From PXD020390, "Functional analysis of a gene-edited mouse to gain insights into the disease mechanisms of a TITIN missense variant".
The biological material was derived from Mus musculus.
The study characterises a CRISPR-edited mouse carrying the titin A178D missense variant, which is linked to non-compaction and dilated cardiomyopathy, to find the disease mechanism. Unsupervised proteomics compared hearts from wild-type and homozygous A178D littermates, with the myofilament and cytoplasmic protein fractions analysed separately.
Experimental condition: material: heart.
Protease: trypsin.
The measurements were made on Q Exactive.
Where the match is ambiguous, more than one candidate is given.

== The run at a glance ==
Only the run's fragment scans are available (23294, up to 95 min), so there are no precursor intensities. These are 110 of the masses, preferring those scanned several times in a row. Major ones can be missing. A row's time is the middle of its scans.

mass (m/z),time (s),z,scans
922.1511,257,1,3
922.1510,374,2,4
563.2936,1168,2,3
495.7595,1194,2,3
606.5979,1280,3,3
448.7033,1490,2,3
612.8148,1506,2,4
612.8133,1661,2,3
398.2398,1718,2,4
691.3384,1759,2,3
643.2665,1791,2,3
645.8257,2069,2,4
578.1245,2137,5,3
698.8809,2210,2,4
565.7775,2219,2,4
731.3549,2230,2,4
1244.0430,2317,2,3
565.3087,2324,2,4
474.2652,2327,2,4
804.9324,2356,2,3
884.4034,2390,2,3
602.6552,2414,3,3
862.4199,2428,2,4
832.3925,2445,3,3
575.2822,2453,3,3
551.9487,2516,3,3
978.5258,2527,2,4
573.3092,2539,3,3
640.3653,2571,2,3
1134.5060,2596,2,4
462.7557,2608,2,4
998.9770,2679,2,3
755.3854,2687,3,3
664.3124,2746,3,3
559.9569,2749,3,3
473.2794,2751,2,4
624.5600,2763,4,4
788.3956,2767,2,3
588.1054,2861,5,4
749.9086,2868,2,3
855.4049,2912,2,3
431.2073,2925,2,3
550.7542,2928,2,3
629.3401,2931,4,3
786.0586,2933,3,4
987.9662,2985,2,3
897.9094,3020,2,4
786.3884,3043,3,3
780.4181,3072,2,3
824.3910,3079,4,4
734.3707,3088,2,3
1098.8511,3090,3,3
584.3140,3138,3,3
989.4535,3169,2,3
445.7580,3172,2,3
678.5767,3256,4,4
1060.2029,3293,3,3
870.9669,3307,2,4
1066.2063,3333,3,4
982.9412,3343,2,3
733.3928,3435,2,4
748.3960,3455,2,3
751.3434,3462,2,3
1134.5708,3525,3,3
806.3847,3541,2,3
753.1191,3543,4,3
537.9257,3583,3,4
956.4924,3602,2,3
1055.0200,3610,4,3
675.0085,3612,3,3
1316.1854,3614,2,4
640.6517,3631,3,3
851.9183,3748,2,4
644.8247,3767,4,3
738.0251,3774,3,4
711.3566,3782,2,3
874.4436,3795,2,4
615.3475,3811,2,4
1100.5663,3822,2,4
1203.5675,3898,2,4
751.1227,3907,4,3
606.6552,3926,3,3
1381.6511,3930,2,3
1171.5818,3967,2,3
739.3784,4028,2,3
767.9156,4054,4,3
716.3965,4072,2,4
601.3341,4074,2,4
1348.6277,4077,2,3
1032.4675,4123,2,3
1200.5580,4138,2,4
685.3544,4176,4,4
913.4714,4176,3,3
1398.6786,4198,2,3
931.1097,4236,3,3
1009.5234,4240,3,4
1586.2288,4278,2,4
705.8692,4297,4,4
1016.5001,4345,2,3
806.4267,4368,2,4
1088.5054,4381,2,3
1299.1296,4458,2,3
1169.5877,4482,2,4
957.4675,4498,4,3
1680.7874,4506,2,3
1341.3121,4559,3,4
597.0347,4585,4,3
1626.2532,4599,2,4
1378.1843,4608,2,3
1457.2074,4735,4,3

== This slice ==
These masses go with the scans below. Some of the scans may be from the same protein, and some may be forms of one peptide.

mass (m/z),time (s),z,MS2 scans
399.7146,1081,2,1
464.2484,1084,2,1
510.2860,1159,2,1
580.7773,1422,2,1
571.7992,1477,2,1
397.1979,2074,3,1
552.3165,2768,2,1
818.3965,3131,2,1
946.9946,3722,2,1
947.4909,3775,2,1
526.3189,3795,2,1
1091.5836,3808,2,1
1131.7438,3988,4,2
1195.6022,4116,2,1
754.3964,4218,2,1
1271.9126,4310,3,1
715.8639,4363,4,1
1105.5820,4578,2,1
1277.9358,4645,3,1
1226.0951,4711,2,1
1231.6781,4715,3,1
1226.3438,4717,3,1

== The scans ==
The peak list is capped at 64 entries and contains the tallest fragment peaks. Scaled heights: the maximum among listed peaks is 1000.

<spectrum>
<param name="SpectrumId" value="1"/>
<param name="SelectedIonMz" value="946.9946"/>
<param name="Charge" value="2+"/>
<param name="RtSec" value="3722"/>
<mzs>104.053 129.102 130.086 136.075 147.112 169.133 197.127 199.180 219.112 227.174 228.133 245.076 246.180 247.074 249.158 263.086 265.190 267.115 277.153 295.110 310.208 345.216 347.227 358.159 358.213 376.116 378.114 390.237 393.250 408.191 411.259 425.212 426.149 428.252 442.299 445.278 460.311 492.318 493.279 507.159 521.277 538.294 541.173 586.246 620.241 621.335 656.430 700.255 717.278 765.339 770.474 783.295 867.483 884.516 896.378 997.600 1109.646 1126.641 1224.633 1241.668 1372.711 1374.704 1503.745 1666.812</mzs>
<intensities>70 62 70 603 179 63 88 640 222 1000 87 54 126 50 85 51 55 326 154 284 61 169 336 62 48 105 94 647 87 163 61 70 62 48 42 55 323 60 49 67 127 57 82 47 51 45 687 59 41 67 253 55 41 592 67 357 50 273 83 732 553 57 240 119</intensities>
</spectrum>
Matched peaks:
147.112	y1
246.180	y2
347.227	y3
460.311	y4
656.430	y6
770.474	y7
884.516	y8
997.600	y9
1126.641	y10
1241.668	y11
621.335	y11++
1372.711	y12
1503.745	y13
1666.812	y14
227.174	b2
390.237	b3
521.277	b4
896.378	b7
129.102	y1-H2O
130.086	y1-NH3
442.299	y4-H2O
867.483	y8-NH3
1224.633	y11-NH3
199.180	a2
493.279	a4
169.133	internal-PV-CO
197.127	internal-PV
228.133	internal-IN
245.076	internal-DE
247.074	internal-MD
249.158	internal-LY-CO
263.086	internal-MM
267.115	internal-YM-CO
277.153	internal-LY
295.110	internal-YM
310.208	internal-PVL
358.159	internal-DEI
376.116	internal-MDE
378.114	internal-MMD
408.191	internal-LYM
411.259	internal-PVLT
425.212	internal-NNPV
426.149	internal-YMM
507.159	internal-MMDE
541.173	internal-YMMD
104.053	imm. M
136.075	imm. Y
Candidates:
1) ILYMMDEINNPVLTVK, 99%
From: Cytochrome c oxidase subunit 2 (Mtco2, P00405)

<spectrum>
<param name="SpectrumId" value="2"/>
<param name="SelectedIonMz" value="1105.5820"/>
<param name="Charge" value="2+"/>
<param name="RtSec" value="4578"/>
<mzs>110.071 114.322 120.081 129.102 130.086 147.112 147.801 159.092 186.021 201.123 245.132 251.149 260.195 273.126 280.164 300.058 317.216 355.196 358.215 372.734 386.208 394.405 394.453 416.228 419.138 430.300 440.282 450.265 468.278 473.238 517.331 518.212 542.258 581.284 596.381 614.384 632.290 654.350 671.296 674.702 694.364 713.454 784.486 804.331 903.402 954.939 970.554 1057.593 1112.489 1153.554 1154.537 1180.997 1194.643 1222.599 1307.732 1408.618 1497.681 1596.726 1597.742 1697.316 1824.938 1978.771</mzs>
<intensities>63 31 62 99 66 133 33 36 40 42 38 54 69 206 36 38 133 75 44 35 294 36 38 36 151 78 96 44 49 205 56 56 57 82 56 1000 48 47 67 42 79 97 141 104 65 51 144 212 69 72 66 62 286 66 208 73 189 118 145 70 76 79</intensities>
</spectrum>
Matched peaks:
147.112	y1
260.195	y2
317.216	y3
430.300	y4
517.331	y5
614.384	y6
713.454	y7
784.486	y8
970.554	y9
1057.593	y10
1194.643	y11
1307.732	y12
1824.938	y17
273.126	b2
386.208	b3
473.238	b4
804.331	b7
903.402	b8
1153.554	b10
1497.681	b13
129.102	y1-H2O
130.086	y1-NH3
596.381	y6-H2O
542.258	b5-H2O
671.296	b6-H2O
245.132	a2
358.215	a3
201.123	internal-IS
251.149	internal-LH
355.196	internal-AVPS
419.138	internal-SSED
468.278	internal-PSLGL
110.071	imm. H
159.092	imm. W
Candidates:
1) [Formyl]-MLISSEDVLHSWAVPSLGLK, 90%
From: Cytochrome c oxidase subunit 2 (Mtco2, P00405)

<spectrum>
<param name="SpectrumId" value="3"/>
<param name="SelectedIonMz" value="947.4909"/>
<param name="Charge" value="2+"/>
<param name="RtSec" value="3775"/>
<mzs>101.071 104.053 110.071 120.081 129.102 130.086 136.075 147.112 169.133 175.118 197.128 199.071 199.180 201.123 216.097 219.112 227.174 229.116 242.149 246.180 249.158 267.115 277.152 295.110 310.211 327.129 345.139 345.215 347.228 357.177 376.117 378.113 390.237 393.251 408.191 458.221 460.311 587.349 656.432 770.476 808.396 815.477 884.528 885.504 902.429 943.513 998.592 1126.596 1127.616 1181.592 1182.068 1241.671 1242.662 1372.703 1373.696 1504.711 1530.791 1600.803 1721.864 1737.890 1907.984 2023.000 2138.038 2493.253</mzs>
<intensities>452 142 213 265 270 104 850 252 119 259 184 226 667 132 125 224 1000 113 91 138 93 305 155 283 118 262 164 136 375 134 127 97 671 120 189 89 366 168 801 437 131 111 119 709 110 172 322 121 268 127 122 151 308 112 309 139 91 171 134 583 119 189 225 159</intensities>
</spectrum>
Compared with scan 1, the neutral mass is about 0.99 Da heavier. Shared peaks include scan 1's b2, b3, y1, y2, y3, y4, y6 and y7. Moved by the same mass: scan 1's y8 to 885.504, y9 to 998.592, y10 to 1127.616, y11 to 1242.662, y12 to 1373.696.
Matched peaks:
147.112	y1
246.180	y2
347.228	y3
460.311	y4
656.432	y6
770.476	y7
885.504	y8
998.592	y9
1127.616	y10
1242.662	y11
1373.696	y12
227.174	b2
390.237	b3
129.102	y1-H2O
130.086	y1-NH3
199.180	a2
169.133	internal-PV-CO
197.128	internal-PV
201.123	internal-TV
229.116	internal-IN[Deamidated]
249.158	internal-LY-CO
267.115	internal-YM-CO
277.152	internal-LY
295.110	internal-YM
310.211	internal-PVL
327.129	internal-N[Deamidated]NP
376.117	internal-MDE
378.113	internal-MMD
408.191	internal-LYM
104.053	imm. M
136.075	imm. Y
Candidates:
1) ILYMMDEIN[Deamidated]NPVLTVK, 98%
From: Cytochrome c oxidase subunit 2 (Mtco2, P00405)

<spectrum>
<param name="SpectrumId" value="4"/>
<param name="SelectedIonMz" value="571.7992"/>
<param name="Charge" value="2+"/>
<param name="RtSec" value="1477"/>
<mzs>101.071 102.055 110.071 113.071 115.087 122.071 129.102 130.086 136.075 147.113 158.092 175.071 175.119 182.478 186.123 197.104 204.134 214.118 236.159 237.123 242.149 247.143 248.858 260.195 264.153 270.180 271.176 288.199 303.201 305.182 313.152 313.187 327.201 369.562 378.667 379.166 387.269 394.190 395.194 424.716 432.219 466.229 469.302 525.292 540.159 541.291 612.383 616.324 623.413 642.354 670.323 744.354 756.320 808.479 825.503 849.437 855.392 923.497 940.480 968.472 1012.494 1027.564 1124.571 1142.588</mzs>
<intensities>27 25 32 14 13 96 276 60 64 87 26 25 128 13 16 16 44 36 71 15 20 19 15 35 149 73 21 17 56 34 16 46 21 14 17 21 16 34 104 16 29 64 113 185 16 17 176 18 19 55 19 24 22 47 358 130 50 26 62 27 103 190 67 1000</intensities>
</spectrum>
Matched peaks:
175.119	y1
288.199	y2
387.269	y3
612.383	y5
825.503	y7
1027.564	y9
756.320	b7
378.667	b7++
855.392	b8
968.472	b9
158.092	y1-NH3
271.176	y2-NH3
808.479	y7-NH3
923.497	y8-NH3
175.071	a2
940.480	a9
1142.588	precursor
101.071	imm. Q
Candidates:
1) DSDGRPQVIR, 99%
From: Tenascin XB (Tnxb, A0A5F8MPH8)

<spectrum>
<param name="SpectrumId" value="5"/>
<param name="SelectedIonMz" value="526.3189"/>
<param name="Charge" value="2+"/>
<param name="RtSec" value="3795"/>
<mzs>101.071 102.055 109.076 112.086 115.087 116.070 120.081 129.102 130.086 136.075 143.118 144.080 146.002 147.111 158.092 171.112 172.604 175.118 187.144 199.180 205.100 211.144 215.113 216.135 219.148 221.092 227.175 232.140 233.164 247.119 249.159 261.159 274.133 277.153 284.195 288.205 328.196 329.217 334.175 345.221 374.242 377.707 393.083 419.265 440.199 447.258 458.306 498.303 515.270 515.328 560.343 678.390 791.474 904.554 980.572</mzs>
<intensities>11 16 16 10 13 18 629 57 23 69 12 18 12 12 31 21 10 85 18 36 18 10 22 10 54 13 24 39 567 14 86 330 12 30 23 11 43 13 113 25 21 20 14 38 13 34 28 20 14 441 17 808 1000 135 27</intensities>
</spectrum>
Matched peaks:
175.118	y1
232.140	y2
345.221	y3
458.306	y4
515.328	y5
678.390	y6
791.474	y7
904.554	y8
261.159	b2
374.242	b3
158.092	y1-NH3
215.113	y2-NH3
328.196	y3-NH3
498.303	y5-NH3
233.164	a2
143.118	internal-GL-CO
171.112	internal-GL
199.180	internal-LL-CO
221.092	internal-YG
227.175	internal-LL
249.159	internal-LY-CO
277.153	internal-LY
284.195	internal-GLL
334.175	internal-LYG
447.258	internal-LLYG
112.086	imm. R-NH3
120.081	imm. F
136.075	imm. Y
Candidates:
1) FLLYGLLGR, 99%
From: Tenascin XB (Tnxb, A0A5F8MPH8)

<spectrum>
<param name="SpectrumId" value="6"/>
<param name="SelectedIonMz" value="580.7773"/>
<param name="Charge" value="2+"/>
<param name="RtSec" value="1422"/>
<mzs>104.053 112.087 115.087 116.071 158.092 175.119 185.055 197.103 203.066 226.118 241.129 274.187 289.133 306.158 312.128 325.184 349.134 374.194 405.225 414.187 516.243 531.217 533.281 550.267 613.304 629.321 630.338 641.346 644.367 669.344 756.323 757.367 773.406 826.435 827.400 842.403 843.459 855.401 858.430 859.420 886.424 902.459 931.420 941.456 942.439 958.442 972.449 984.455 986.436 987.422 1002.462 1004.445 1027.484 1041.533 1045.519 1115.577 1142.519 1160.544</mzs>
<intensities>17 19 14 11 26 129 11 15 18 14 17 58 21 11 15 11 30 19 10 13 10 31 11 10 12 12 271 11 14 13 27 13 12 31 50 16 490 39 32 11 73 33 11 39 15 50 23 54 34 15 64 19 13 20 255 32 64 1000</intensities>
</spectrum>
Matched peaks:
175.119	y1
306.158	y2
405.225	y3
533.281	y4
630.338	y5
843.459	y7
1045.519	y9
203.066	b2
531.217	b5
756.323	b7
855.401	b8
986.436	b9
158.092	y1-NH3
289.133	y2-NH3
613.304	y5-NH3
826.435	y7-NH3
941.456	y8-NH3
185.055	b2-H2O
827.400	a8
958.442	a9
1160.544	precursor
226.118	internal-PQ
325.184	internal-PQV
104.053	imm. M
112.087	imm. R-NH3
Candidates:
1) DSDGRPQVMR, 99%
From: Tenascin XB (Tnxb, A0A5F8MPH8)

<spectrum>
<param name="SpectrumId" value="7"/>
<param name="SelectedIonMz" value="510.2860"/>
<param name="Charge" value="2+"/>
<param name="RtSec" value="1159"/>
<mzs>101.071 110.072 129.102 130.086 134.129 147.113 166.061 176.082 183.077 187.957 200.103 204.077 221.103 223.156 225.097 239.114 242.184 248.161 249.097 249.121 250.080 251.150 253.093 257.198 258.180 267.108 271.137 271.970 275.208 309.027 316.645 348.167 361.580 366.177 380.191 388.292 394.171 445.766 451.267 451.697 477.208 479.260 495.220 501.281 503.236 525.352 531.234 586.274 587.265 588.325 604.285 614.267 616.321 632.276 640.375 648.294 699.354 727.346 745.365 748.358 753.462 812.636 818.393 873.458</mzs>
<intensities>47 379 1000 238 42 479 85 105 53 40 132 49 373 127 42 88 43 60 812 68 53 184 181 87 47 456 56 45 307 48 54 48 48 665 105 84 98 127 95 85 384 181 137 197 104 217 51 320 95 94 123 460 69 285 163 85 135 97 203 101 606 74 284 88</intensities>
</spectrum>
Matched peaks:
147.113	y1
275.208	y2
388.292	y3
525.352	y4
640.375	y5
753.462	y6
445.766	y7++
267.108	b2
380.191	b3
495.220	b4
632.276	b5
316.645	b5++
745.365	b6
873.458	b7
129.102	y1-H2O
130.086	y1-NH3
257.198	y2-H2O
258.180	y2-NH3
249.097	b2-H2O
477.208	b4-H2O
614.267	b5-H2O
727.346	b6-H2O
239.114	a2
604.285	a5
501.281	precursor-H2O++
223.156	internal-HI-CO
225.097	internal-DH-CO
242.184	internal-IK
251.150	internal-HI
253.093	internal-DH
366.177	internal-HID
479.260	internal-IDHI
503.236	internal-HIDH
110.072	imm. H
Candidates:
1) EHIDHIKK, 99%
From: Caveolae-associated protein 4 (Cavin4, A2AMM0)

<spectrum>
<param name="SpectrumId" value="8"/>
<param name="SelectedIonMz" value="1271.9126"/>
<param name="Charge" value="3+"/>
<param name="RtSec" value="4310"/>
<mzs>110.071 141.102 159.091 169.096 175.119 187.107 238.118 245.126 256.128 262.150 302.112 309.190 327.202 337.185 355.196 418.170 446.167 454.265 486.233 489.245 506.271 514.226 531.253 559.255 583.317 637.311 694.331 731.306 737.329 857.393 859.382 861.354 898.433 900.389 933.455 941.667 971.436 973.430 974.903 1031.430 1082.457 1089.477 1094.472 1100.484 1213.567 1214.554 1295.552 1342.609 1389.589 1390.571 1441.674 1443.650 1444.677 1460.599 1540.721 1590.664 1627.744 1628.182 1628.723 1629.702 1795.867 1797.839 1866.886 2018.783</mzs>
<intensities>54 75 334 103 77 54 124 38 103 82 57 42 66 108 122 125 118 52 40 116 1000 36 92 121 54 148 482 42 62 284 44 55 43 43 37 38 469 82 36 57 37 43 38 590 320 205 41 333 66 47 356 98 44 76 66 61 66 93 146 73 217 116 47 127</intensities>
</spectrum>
Matched peaks:
175.119	y1
262.150	y2
506.271	y4
637.311	y5
694.331	y6
857.393	y7
971.436	y8
1100.484	y9
1213.567	y10
1342.609	y11
1441.674	y12
1540.721	y13
1795.867	y16
898.433	y16++
1866.886	y17
446.167	b4
559.255	b5
731.306	b7
1295.552	b12
245.126	y2-NH3
489.245	y4-NH3
1082.457	y9-H2O
418.170	a4
531.253	a5
141.102	internal-AP-CO
169.096	internal-AP
187.107	internal-SV
238.118	internal-PAS-H2O
256.128	internal-PAS
302.112	internal-DW
355.196	internal-PASV
454.265	internal-PASVV
110.071	imm. H
159.091	imm. W
Candidates:
1) GSDWLGDQDAIHYMTEQAPASVVELENYGMPFSR, 99%
From: Succinate dehydrogenase [ubiquinone] flavoprotein subunit, mitochondrial (Sdha, Q8K2B3)

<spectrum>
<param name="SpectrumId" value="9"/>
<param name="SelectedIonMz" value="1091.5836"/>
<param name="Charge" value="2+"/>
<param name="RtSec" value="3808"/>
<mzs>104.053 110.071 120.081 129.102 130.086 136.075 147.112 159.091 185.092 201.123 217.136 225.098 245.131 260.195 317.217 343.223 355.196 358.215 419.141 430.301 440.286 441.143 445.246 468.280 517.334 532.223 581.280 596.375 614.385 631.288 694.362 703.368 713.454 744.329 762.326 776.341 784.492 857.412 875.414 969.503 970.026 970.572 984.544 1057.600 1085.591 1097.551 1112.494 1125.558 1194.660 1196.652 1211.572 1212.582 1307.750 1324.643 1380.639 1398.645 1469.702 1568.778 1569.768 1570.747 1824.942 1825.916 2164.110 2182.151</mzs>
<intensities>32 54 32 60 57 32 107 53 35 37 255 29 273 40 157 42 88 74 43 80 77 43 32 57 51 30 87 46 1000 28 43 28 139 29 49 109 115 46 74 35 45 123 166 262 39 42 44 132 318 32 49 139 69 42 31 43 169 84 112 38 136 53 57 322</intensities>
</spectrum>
Compared with scan 2, this peptide measures about 28.00 Da lighter. Shared peaks include scan 2's y6, y7, y8, y9, y10, y11, y12 and y17. Shifted by that mass: that scan's b2 to 245.131, b3 to 358.215, b4 to 445.246, b7 to 776.341, b8 to 875.414.
Matched peaks:
147.112	y1
260.195	y2
317.217	y3
430.301	y4
517.334	y5
614.385	y6
713.454	y7
784.492	y8
970.572	y9
1057.600	y10
1194.660	y11
1307.750	y12
1824.942	y17
245.131	b2
358.215	b3
445.246	b4
776.341	b7
875.414	b8
1125.558	b10
1212.582	b11
1469.702	b13
1568.778	b14
129.102	y1-H2O
130.086	y1-NH3
596.375	y6-H2O
857.412	b8-H2O
217.136	a2
2182.151	precursor
185.092	internal-PS
201.123	internal-IS
225.098	internal-HS
355.196	internal-AVPS
419.141	internal-SSED
468.280	internal-PSLGL
104.053	imm. M
110.071	imm. H
159.091	imm. W
1569.768	b14 isotope
Candidates:
1) MLISSEDVLHSWAVPSLGLK, 99%
From: Cytochrome c oxidase subunit 2 (Mtco2, P00405)

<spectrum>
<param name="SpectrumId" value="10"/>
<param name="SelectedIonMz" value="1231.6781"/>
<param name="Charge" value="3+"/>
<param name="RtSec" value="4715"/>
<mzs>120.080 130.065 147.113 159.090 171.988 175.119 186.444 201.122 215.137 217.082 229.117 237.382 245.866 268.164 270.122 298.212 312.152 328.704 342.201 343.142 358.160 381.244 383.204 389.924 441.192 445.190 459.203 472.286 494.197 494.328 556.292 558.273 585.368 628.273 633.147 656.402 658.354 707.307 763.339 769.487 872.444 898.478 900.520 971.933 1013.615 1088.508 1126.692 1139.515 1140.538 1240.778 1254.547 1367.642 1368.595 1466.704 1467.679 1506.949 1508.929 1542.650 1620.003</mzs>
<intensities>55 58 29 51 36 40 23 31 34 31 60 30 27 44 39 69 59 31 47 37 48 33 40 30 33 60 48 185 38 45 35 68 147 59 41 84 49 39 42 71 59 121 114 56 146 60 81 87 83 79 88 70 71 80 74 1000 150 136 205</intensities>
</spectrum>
Matched peaks:
175.119	y1
472.286	y4
585.368	y5
656.402	y6
328.704	y6++
769.487	y7
900.520	y8
1013.615	y9
1126.692	y10
1506.949	y14
1620.003	y15
215.137	b2
1542.650	b14-H2O
971.933	b17-H2O++
201.122	internal-SL
229.117	internal-EV
268.164	internal-PAV
298.212	internal-IAL
358.160	internal-EVE
381.244	internal-LPAV
459.203	internal-EVET
494.328	internal-PAVIL
159.090	imm. W
Candidates:
1) LTHTSTM[Oxidation]DAQEVETIWTILPAVILIMIALPSLR, 90%
From: Cytochrome c oxidase subunit 2 (Mtco2, P00405)

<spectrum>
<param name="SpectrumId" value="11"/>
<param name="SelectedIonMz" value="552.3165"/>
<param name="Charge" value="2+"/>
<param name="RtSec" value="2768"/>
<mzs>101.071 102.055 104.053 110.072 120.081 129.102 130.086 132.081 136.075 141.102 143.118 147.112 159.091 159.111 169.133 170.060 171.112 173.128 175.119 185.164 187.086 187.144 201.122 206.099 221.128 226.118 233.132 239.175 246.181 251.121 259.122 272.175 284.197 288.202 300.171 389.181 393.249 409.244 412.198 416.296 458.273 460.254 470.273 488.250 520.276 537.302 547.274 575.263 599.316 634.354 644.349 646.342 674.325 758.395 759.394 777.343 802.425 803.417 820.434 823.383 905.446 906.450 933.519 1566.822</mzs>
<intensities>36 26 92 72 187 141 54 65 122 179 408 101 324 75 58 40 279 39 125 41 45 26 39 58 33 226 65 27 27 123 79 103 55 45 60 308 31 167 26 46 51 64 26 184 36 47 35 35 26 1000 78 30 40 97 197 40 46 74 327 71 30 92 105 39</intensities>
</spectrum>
Matched peaks:
147.112	y1
246.181	y2
409.244	y3
537.302	y4
634.354	y5
820.434	y6
933.519	y7
171.112	b2
284.197	b3
470.273	b4
129.102	y1-H2O
130.086	y1-NH3
520.276	y4-NH3
143.118	a2
226.118	internal-PQ
272.175	internal-IW-CO
300.171	internal-IW
389.181	internal-PQY
412.198	internal-WPQ
488.250	internal-PQYV
575.263	internal-WPQY
101.071	imm. Q
136.075	imm. Y
159.091	imm. W
Candidates:
1) AVIWPQYVK, 99%
From: Growth hormone-inducible transmembrane protein (Ghitm, Q91VC9)

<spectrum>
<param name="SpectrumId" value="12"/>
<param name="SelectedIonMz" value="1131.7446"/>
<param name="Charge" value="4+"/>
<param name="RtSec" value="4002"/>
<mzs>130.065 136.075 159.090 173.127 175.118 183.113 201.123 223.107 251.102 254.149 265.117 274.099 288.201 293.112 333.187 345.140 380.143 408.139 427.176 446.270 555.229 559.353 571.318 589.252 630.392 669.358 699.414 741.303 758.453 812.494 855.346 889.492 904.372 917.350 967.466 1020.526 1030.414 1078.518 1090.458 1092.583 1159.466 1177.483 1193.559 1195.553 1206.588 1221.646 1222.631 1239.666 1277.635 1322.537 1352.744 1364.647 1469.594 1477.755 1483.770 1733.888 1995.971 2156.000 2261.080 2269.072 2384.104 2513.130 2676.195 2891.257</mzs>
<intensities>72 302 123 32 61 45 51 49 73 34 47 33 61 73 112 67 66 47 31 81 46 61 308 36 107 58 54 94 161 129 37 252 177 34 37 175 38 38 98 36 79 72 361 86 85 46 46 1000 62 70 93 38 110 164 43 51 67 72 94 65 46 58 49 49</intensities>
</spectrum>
Matched peaks:
175.118	y1
288.201	y2
571.318	y5
699.414	y6
812.494	y7
1239.666	y11
1352.744	y12
1483.770	y13
1733.888	y15
1995.971	y17
2156.000	y18
1078.518	y18++
2269.072	y19
2384.104	y20
2513.130	y21
2676.195	y22
427.176	b4
555.229	b5
741.303	b6
904.372	b7
1090.458	b8
1177.483	b9
589.252	b9++
1469.594	b11
1221.646	y11-H2O
1222.631	y11-NH3
1159.466	b9-H2O
1322.537	b10-H2O
223.107	internal-SY-CO
251.102	internal-SY
265.117	internal-YT
293.112	internal-YE
380.143	internal-SYE
408.139	internal-DYE
669.358	internal-PTNDLK
136.075	imm. Y
159.090	imm. W
Candidates:
1) TMGHQWYWSYEYTDYEDLC[Carbamidomethyl]FDSYMIPTNDLKPGELR, 99%
From: Cytochrome c oxidase subunit 2 (Mtco2, P00405)

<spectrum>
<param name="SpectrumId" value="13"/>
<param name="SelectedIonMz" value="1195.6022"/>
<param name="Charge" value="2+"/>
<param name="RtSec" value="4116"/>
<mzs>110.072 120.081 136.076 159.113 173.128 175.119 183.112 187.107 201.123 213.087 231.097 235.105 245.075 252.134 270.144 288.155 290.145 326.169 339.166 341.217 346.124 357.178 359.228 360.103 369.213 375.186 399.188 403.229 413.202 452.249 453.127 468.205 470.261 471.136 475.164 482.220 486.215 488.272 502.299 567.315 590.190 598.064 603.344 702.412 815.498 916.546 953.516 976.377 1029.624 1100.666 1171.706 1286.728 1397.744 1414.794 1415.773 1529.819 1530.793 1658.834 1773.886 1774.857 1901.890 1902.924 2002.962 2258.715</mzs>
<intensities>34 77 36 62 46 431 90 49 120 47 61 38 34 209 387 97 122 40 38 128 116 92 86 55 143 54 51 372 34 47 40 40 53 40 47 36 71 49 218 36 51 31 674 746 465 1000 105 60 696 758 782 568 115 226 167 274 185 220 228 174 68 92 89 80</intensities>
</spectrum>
Matched peaks:
175.119	y1
290.145	y2
403.229	y3
502.299	y4
603.344	y5
702.412	y6
815.498	y7
916.546	y8
1029.624	y9
1100.666	y10
1171.706	y11
1286.728	y12
1414.794	y13
1529.819	y14
1773.886	y16
1902.924	y17
201.123	b2
288.155	b3
488.272	b5
183.112	b2-H2O
270.144	b3-H2O
369.213	b4-H2O
470.261	b5-H2O
173.128	a2
159.113	internal-SV-CO
187.107	internal-SV
213.087	internal-TE-H2O
231.097	internal-TE
245.075	internal-ED
346.124	internal-TED
360.103	internal-DED
375.186	internal-SSVT
475.164	internal-TEDE
Candidates:
1) LSSVTEDEDQDAALTIVTVLDR, 99%
From: Caveolae-associated protein 4 (Cavin4, A2AMM0)

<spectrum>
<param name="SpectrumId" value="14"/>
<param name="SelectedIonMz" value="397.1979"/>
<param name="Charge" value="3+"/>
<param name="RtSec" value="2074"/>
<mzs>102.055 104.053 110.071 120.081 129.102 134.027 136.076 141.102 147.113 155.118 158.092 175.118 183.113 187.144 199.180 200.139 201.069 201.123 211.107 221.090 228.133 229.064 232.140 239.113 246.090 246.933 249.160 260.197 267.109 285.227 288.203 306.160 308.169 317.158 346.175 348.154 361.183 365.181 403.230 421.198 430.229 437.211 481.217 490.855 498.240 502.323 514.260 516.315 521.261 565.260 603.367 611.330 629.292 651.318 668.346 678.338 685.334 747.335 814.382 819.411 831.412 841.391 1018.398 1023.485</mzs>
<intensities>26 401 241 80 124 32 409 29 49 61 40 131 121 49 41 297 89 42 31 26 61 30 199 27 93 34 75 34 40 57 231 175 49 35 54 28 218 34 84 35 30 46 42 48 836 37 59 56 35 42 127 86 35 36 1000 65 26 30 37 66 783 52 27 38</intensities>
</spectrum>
Matched peaks:
175.118	y1
232.140	y2
361.183	y3
498.240	y4
611.330	y5
668.346	y6
831.412	y7
246.090	b2
158.092	y1-NH3
481.217	y4-NH3
651.318	y6-NH3
814.382	y7-NH3
521.261	y9-NH3++
229.064	b2-NH3
200.139	internal-NL-CO
221.090	internal-YG
228.133	internal-NL
239.113	internal-HE-CO
267.109	internal-HE
308.169	internal-GLH
437.211	internal-GLHE
102.055	imm. E
104.053	imm. M
110.071	imm. H
136.076	imm. Y
Candidates:
1) MNLYGLHEGR, 99%
From: Tenascin XB (Tnxb, A0A5F8MPH8)

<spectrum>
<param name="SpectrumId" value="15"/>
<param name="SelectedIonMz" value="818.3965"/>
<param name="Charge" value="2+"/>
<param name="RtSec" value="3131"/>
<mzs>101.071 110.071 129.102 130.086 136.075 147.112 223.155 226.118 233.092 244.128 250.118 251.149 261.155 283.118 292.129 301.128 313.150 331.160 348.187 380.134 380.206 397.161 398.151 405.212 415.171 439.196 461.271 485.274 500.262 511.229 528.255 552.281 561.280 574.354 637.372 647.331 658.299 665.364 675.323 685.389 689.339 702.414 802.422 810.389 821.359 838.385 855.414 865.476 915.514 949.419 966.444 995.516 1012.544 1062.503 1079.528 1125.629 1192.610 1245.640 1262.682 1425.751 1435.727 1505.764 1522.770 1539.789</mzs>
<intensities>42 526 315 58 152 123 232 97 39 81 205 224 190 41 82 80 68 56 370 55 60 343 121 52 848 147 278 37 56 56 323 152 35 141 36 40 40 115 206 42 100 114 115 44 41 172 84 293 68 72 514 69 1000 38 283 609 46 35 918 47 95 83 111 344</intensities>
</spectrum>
Matched peaks: no ion series assigned
Candidates: no reliable match

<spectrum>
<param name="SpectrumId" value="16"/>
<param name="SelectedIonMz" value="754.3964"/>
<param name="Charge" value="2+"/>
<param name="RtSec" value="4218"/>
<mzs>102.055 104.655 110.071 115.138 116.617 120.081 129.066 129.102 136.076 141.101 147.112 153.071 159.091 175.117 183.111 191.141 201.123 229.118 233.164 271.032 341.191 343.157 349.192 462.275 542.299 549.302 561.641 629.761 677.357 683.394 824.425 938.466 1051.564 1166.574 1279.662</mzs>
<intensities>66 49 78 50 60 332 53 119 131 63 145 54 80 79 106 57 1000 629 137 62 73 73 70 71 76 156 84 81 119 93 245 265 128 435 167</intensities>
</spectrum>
Matched peaks:
147.112	y1
349.192	y3
462.275	y4
549.302	y5
677.357	y6
824.425	y7
938.466	y8
1051.564	y9
1166.574	y10
1279.662	y11
229.118	b2
129.102	y1-H2O
201.123	a2
343.157	internal-DLN
120.081	imm. F
Candidates:
1) DLLDLNFQSLAMK, 99%
From: RelA-associated inhibitor (Ppp1r13l, Q5I1X5)

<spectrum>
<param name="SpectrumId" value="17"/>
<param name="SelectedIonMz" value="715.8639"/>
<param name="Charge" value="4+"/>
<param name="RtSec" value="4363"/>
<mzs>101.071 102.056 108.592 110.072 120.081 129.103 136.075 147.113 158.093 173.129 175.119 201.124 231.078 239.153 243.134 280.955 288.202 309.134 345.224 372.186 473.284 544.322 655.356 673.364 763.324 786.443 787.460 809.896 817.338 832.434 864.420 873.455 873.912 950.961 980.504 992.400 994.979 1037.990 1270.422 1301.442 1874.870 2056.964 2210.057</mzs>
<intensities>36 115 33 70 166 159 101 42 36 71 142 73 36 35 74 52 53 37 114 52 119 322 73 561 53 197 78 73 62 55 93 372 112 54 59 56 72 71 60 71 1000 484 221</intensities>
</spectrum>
Matched peaks:
175.119	y1
288.202	y2
345.224	y3
473.284	y4
544.322	y5
673.364	y6
786.443	y7
372.186	b3
763.324	b6
992.400	b8
1874.870	b15
1037.990	b17++
158.093	y1-NH3
655.356	y6-H2O
239.153	b2-H2O
309.134	b5-NH3++
864.420	b14-H2O++
2056.964	b17-H2O
173.129	internal-LS-CO
201.124	internal-LS
243.134	internal-EL
101.071	imm. Q
102.056	imm. E
120.081	imm. F
Candidates:
1) KQDFDENDILRELEELSLEAQGIR, 90%
From: Eukaryotic translation initiation factor 5B (Eif5b, Q05D44)

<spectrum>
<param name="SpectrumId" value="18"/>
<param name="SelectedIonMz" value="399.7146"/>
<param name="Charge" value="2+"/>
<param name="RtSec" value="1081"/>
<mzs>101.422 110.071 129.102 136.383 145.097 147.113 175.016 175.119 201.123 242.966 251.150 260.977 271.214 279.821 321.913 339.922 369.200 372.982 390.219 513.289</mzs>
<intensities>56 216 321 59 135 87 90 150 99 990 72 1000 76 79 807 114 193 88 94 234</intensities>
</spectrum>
Matched peaks: no ion series assigned
Candidates: unassigned

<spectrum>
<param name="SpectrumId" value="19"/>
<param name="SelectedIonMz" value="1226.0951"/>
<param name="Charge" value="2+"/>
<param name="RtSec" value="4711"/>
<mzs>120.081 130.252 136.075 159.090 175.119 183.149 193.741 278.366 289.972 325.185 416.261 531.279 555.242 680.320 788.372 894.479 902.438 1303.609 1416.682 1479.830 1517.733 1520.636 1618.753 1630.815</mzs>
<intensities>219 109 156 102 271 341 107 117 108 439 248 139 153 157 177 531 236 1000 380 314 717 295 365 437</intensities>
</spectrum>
Matched peaks:
175.119	y1
894.479	y7
1303.609	y10
1416.682	y11
1517.733	y12
1630.815	y13
325.185	internal-PIN
120.081	imm. F
136.075	imm. Y
Candidates:
1) YDPINSMLTIYMDTLNIFMR, 90%
From: Growth hormone-inducible transmembrane protein (Ghitm, Q91VC9)

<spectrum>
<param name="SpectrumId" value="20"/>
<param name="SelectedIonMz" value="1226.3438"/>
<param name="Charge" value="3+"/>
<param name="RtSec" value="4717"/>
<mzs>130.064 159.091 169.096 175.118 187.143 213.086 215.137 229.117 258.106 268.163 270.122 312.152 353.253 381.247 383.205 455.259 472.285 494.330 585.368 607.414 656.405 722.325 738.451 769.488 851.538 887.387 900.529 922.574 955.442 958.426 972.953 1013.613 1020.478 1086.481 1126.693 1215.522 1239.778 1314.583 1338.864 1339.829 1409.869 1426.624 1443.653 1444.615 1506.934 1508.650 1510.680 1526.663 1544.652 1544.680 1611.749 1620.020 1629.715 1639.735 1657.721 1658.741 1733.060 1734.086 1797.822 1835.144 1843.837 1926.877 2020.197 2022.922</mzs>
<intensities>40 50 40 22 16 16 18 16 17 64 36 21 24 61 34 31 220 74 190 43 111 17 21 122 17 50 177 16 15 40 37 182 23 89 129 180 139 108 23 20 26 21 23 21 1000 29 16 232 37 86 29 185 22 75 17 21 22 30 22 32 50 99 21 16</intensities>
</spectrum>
Against scan 10, this peptide measures about 16.00 Da lighter. The peaks in common include that scan's y5, y6, y7, y8, y9, y10, y14 and y15.
Matched peaks:
175.118	y1
472.285	y4
585.368	y5
656.405	y6
769.488	y7
900.529	y8
1013.613	y9
1126.693	y10
1239.778	y11
1506.934	y14
1620.020	y15
215.137	b2
887.387	b8
958.426	b9
1086.481	b10
1215.522	b11
1314.583	b12
722.325	b13++
1544.680	b14
1843.837	b16
972.953	b17++
455.259	y4-NH3
1526.663	b14-H2O
1926.877	b17-H2O
1020.478	b18-H2O++
187.143	a2
169.096	internal-PA
229.117	internal-EV
258.106	internal-QE
268.163	internal-PAV
381.247	internal-LPAV
494.330	internal-PAVIL
607.414	internal-PAVILI
159.091	imm. W
Candidates:
1) LTHTSTMDAQEVETIWTILPAVILIMIALPSLR, 99%
From: Cytochrome c oxidase subunit 2 (Mtco2, P00405)

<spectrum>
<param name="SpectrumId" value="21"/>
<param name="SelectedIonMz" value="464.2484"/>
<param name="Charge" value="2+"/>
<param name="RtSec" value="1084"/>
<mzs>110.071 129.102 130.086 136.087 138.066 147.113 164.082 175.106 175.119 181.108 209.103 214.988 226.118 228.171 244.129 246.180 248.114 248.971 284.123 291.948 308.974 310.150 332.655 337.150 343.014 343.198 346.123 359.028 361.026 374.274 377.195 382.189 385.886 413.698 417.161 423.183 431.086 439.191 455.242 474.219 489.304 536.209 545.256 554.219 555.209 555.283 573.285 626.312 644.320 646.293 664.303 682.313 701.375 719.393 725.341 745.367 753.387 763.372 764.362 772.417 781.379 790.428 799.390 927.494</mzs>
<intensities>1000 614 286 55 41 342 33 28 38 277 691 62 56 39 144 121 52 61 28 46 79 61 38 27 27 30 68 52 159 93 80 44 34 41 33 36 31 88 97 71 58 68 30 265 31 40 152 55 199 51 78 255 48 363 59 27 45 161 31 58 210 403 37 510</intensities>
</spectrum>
Matched peaks:
147.113	y1
246.180	y2
374.274	y3
790.428	y6
554.219	b4
682.313	b5
781.379	b6
129.102	y1-H2O
130.086	y1-NH3
228.171	y2-H2O
536.209	b4-H2O
664.303	b5-H2O
332.655	b5-H2O++
763.372	b6-H2O
764.362	b6-NH3
382.189	b6-H2O++
753.387	a6
455.242	precursor-H2O++
110.071	imm. H
Candidates:
1) HC[Carbamidomethyl]QQKVK, 60%
From: Coiled-coil domain-containing protein 30 (Ccdc30, Q8BVF4), if the peptide is right

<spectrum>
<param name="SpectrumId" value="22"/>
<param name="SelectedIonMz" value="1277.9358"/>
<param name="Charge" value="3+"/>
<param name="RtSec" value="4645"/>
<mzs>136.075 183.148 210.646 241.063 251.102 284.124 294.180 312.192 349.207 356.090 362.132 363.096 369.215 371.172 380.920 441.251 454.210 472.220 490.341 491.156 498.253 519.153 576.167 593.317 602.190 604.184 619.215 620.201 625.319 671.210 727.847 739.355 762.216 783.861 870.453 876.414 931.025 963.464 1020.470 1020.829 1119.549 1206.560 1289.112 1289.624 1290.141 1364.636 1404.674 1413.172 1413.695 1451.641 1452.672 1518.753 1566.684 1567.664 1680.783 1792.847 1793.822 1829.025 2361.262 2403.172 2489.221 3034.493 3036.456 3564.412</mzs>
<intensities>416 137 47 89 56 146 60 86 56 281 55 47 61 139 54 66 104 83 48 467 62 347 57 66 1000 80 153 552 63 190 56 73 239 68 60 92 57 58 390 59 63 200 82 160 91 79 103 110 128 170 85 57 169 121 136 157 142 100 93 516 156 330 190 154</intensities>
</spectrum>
Matched peaks:
349.207	y3
625.319	y5
739.355	y6
876.414	y7
963.464	y8
1020.470	y9
1119.549	y10
1206.560	y11
1364.636	y13
1451.641	y14
1566.684	y15
783.861	y15++
1792.847	y17
2403.172	y23
1289.112	y25++
1413.172	y27++
1404.674	y27-NH3++
619.215	b5-H2O
284.124	internal-PAD
294.180	internal-PIT-H2O
312.192	internal-PIT
371.172	internal-C[Carbamidomethyl]PI
472.220	internal-TC[Carbamidomethyl]PI
498.253	internal-PADIT
136.075	imm. Y
1289.624	y25++ isotope
Candidates:
1) C[Carbamidomethyl]PDYTC[Carbamidomethyl]PITFSSPADITILLDSSASVGSHNFETTK, 90%
From: Collagen alpha-1(VI) chain (Col6a1, Q04857)

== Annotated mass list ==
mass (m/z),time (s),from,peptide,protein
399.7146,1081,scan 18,unassigned,-
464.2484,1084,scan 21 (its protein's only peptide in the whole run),HC[Carbamidomethyl]QQKVK (uncertain),"Ccdc30, if the peptide is right (rests on one peptide)"
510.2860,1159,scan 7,EHIDHIKK,Cavin4
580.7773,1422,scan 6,DSDGRPQVMR,Tnxb
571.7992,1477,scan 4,DSDGRPQVIR,Tnxb
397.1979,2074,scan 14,MNLYGLHEGR,Tnxb
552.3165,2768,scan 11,AVIWPQYVK,Ghitm
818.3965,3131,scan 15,unassigned,-
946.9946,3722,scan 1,ILYMMDEINNPVLTVK,Mtco2
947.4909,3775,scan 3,ILYMMDEIN[Deamidated]NPVLTVK,Mtco2
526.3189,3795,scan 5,FLLYGLLGR,Tnxb
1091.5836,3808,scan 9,MLISSEDVLHSWAVPSLGLK,Mtco2
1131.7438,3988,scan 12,TMGHQWYWSYEYTDYEDLC[Carbamidomethyl]FDSYMIPTNDLKPGELR,Mtco2
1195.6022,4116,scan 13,LSSVTEDEDQDAALTIVTVLDR,Cavin4
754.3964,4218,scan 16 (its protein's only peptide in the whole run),DLLDLNFQSLAMK,Ppp1r13l (rests on one peptide)
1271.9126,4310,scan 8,GSDWLGDQDAIHYMTEQAPASVVELENYGMPFSR,Sdha
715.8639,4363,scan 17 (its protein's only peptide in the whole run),KQDFDENDILRELEELSLEAQGIR,Eif5b (rests on one peptide)
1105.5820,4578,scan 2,[Formyl]-MLISSEDVLHSWAVPSLGLK,Mtco2
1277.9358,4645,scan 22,C[Carbamidomethyl]PDYTC[Carbamidomethyl]PITFSSPADITILLDSSASVGSHNFETTK,Col6a1
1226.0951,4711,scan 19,YDPINSMLTIYMDTLNIFMR,Ghitm
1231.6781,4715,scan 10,LTHTSTM[Oxidation]DAQEVETIWTILPAVILIMIALPSLR,Mtco2
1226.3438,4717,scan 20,LTHTSTMDAQEVETIWTILPAVILIMIALPSLR,Mtco2

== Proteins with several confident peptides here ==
- Scans 1, 2, 3, 9, 10, 12 and 20: 4 peptides of Cytochrome c oxidase subunit 2 (Mtco2, P00405). These scans cover residues 50-134 and 152-171 of its 227 residues.
- Scans 4, 5, 6 and 14: 4 peptides of Tenascin XB (Tnxb, A0A5F8MPH8). These scans cover residues 2062-2070, 2453-2462, 2483-2492 and 2666-2675 of its 4356 residues.
- Scans 7 and 13: 2 peptides of Caveolae-associated protein 4 (Cavin4, A2AMM0). These scans cover residues 18-39 and 192-199 of its 362 residues.
- Scans 11 and 19: 2 peptides of Growth hormone-inducible transmembrane protein (Ghitm, Q91VC9). These scans cover residues 114-122 and 314-333 of its 346 residues.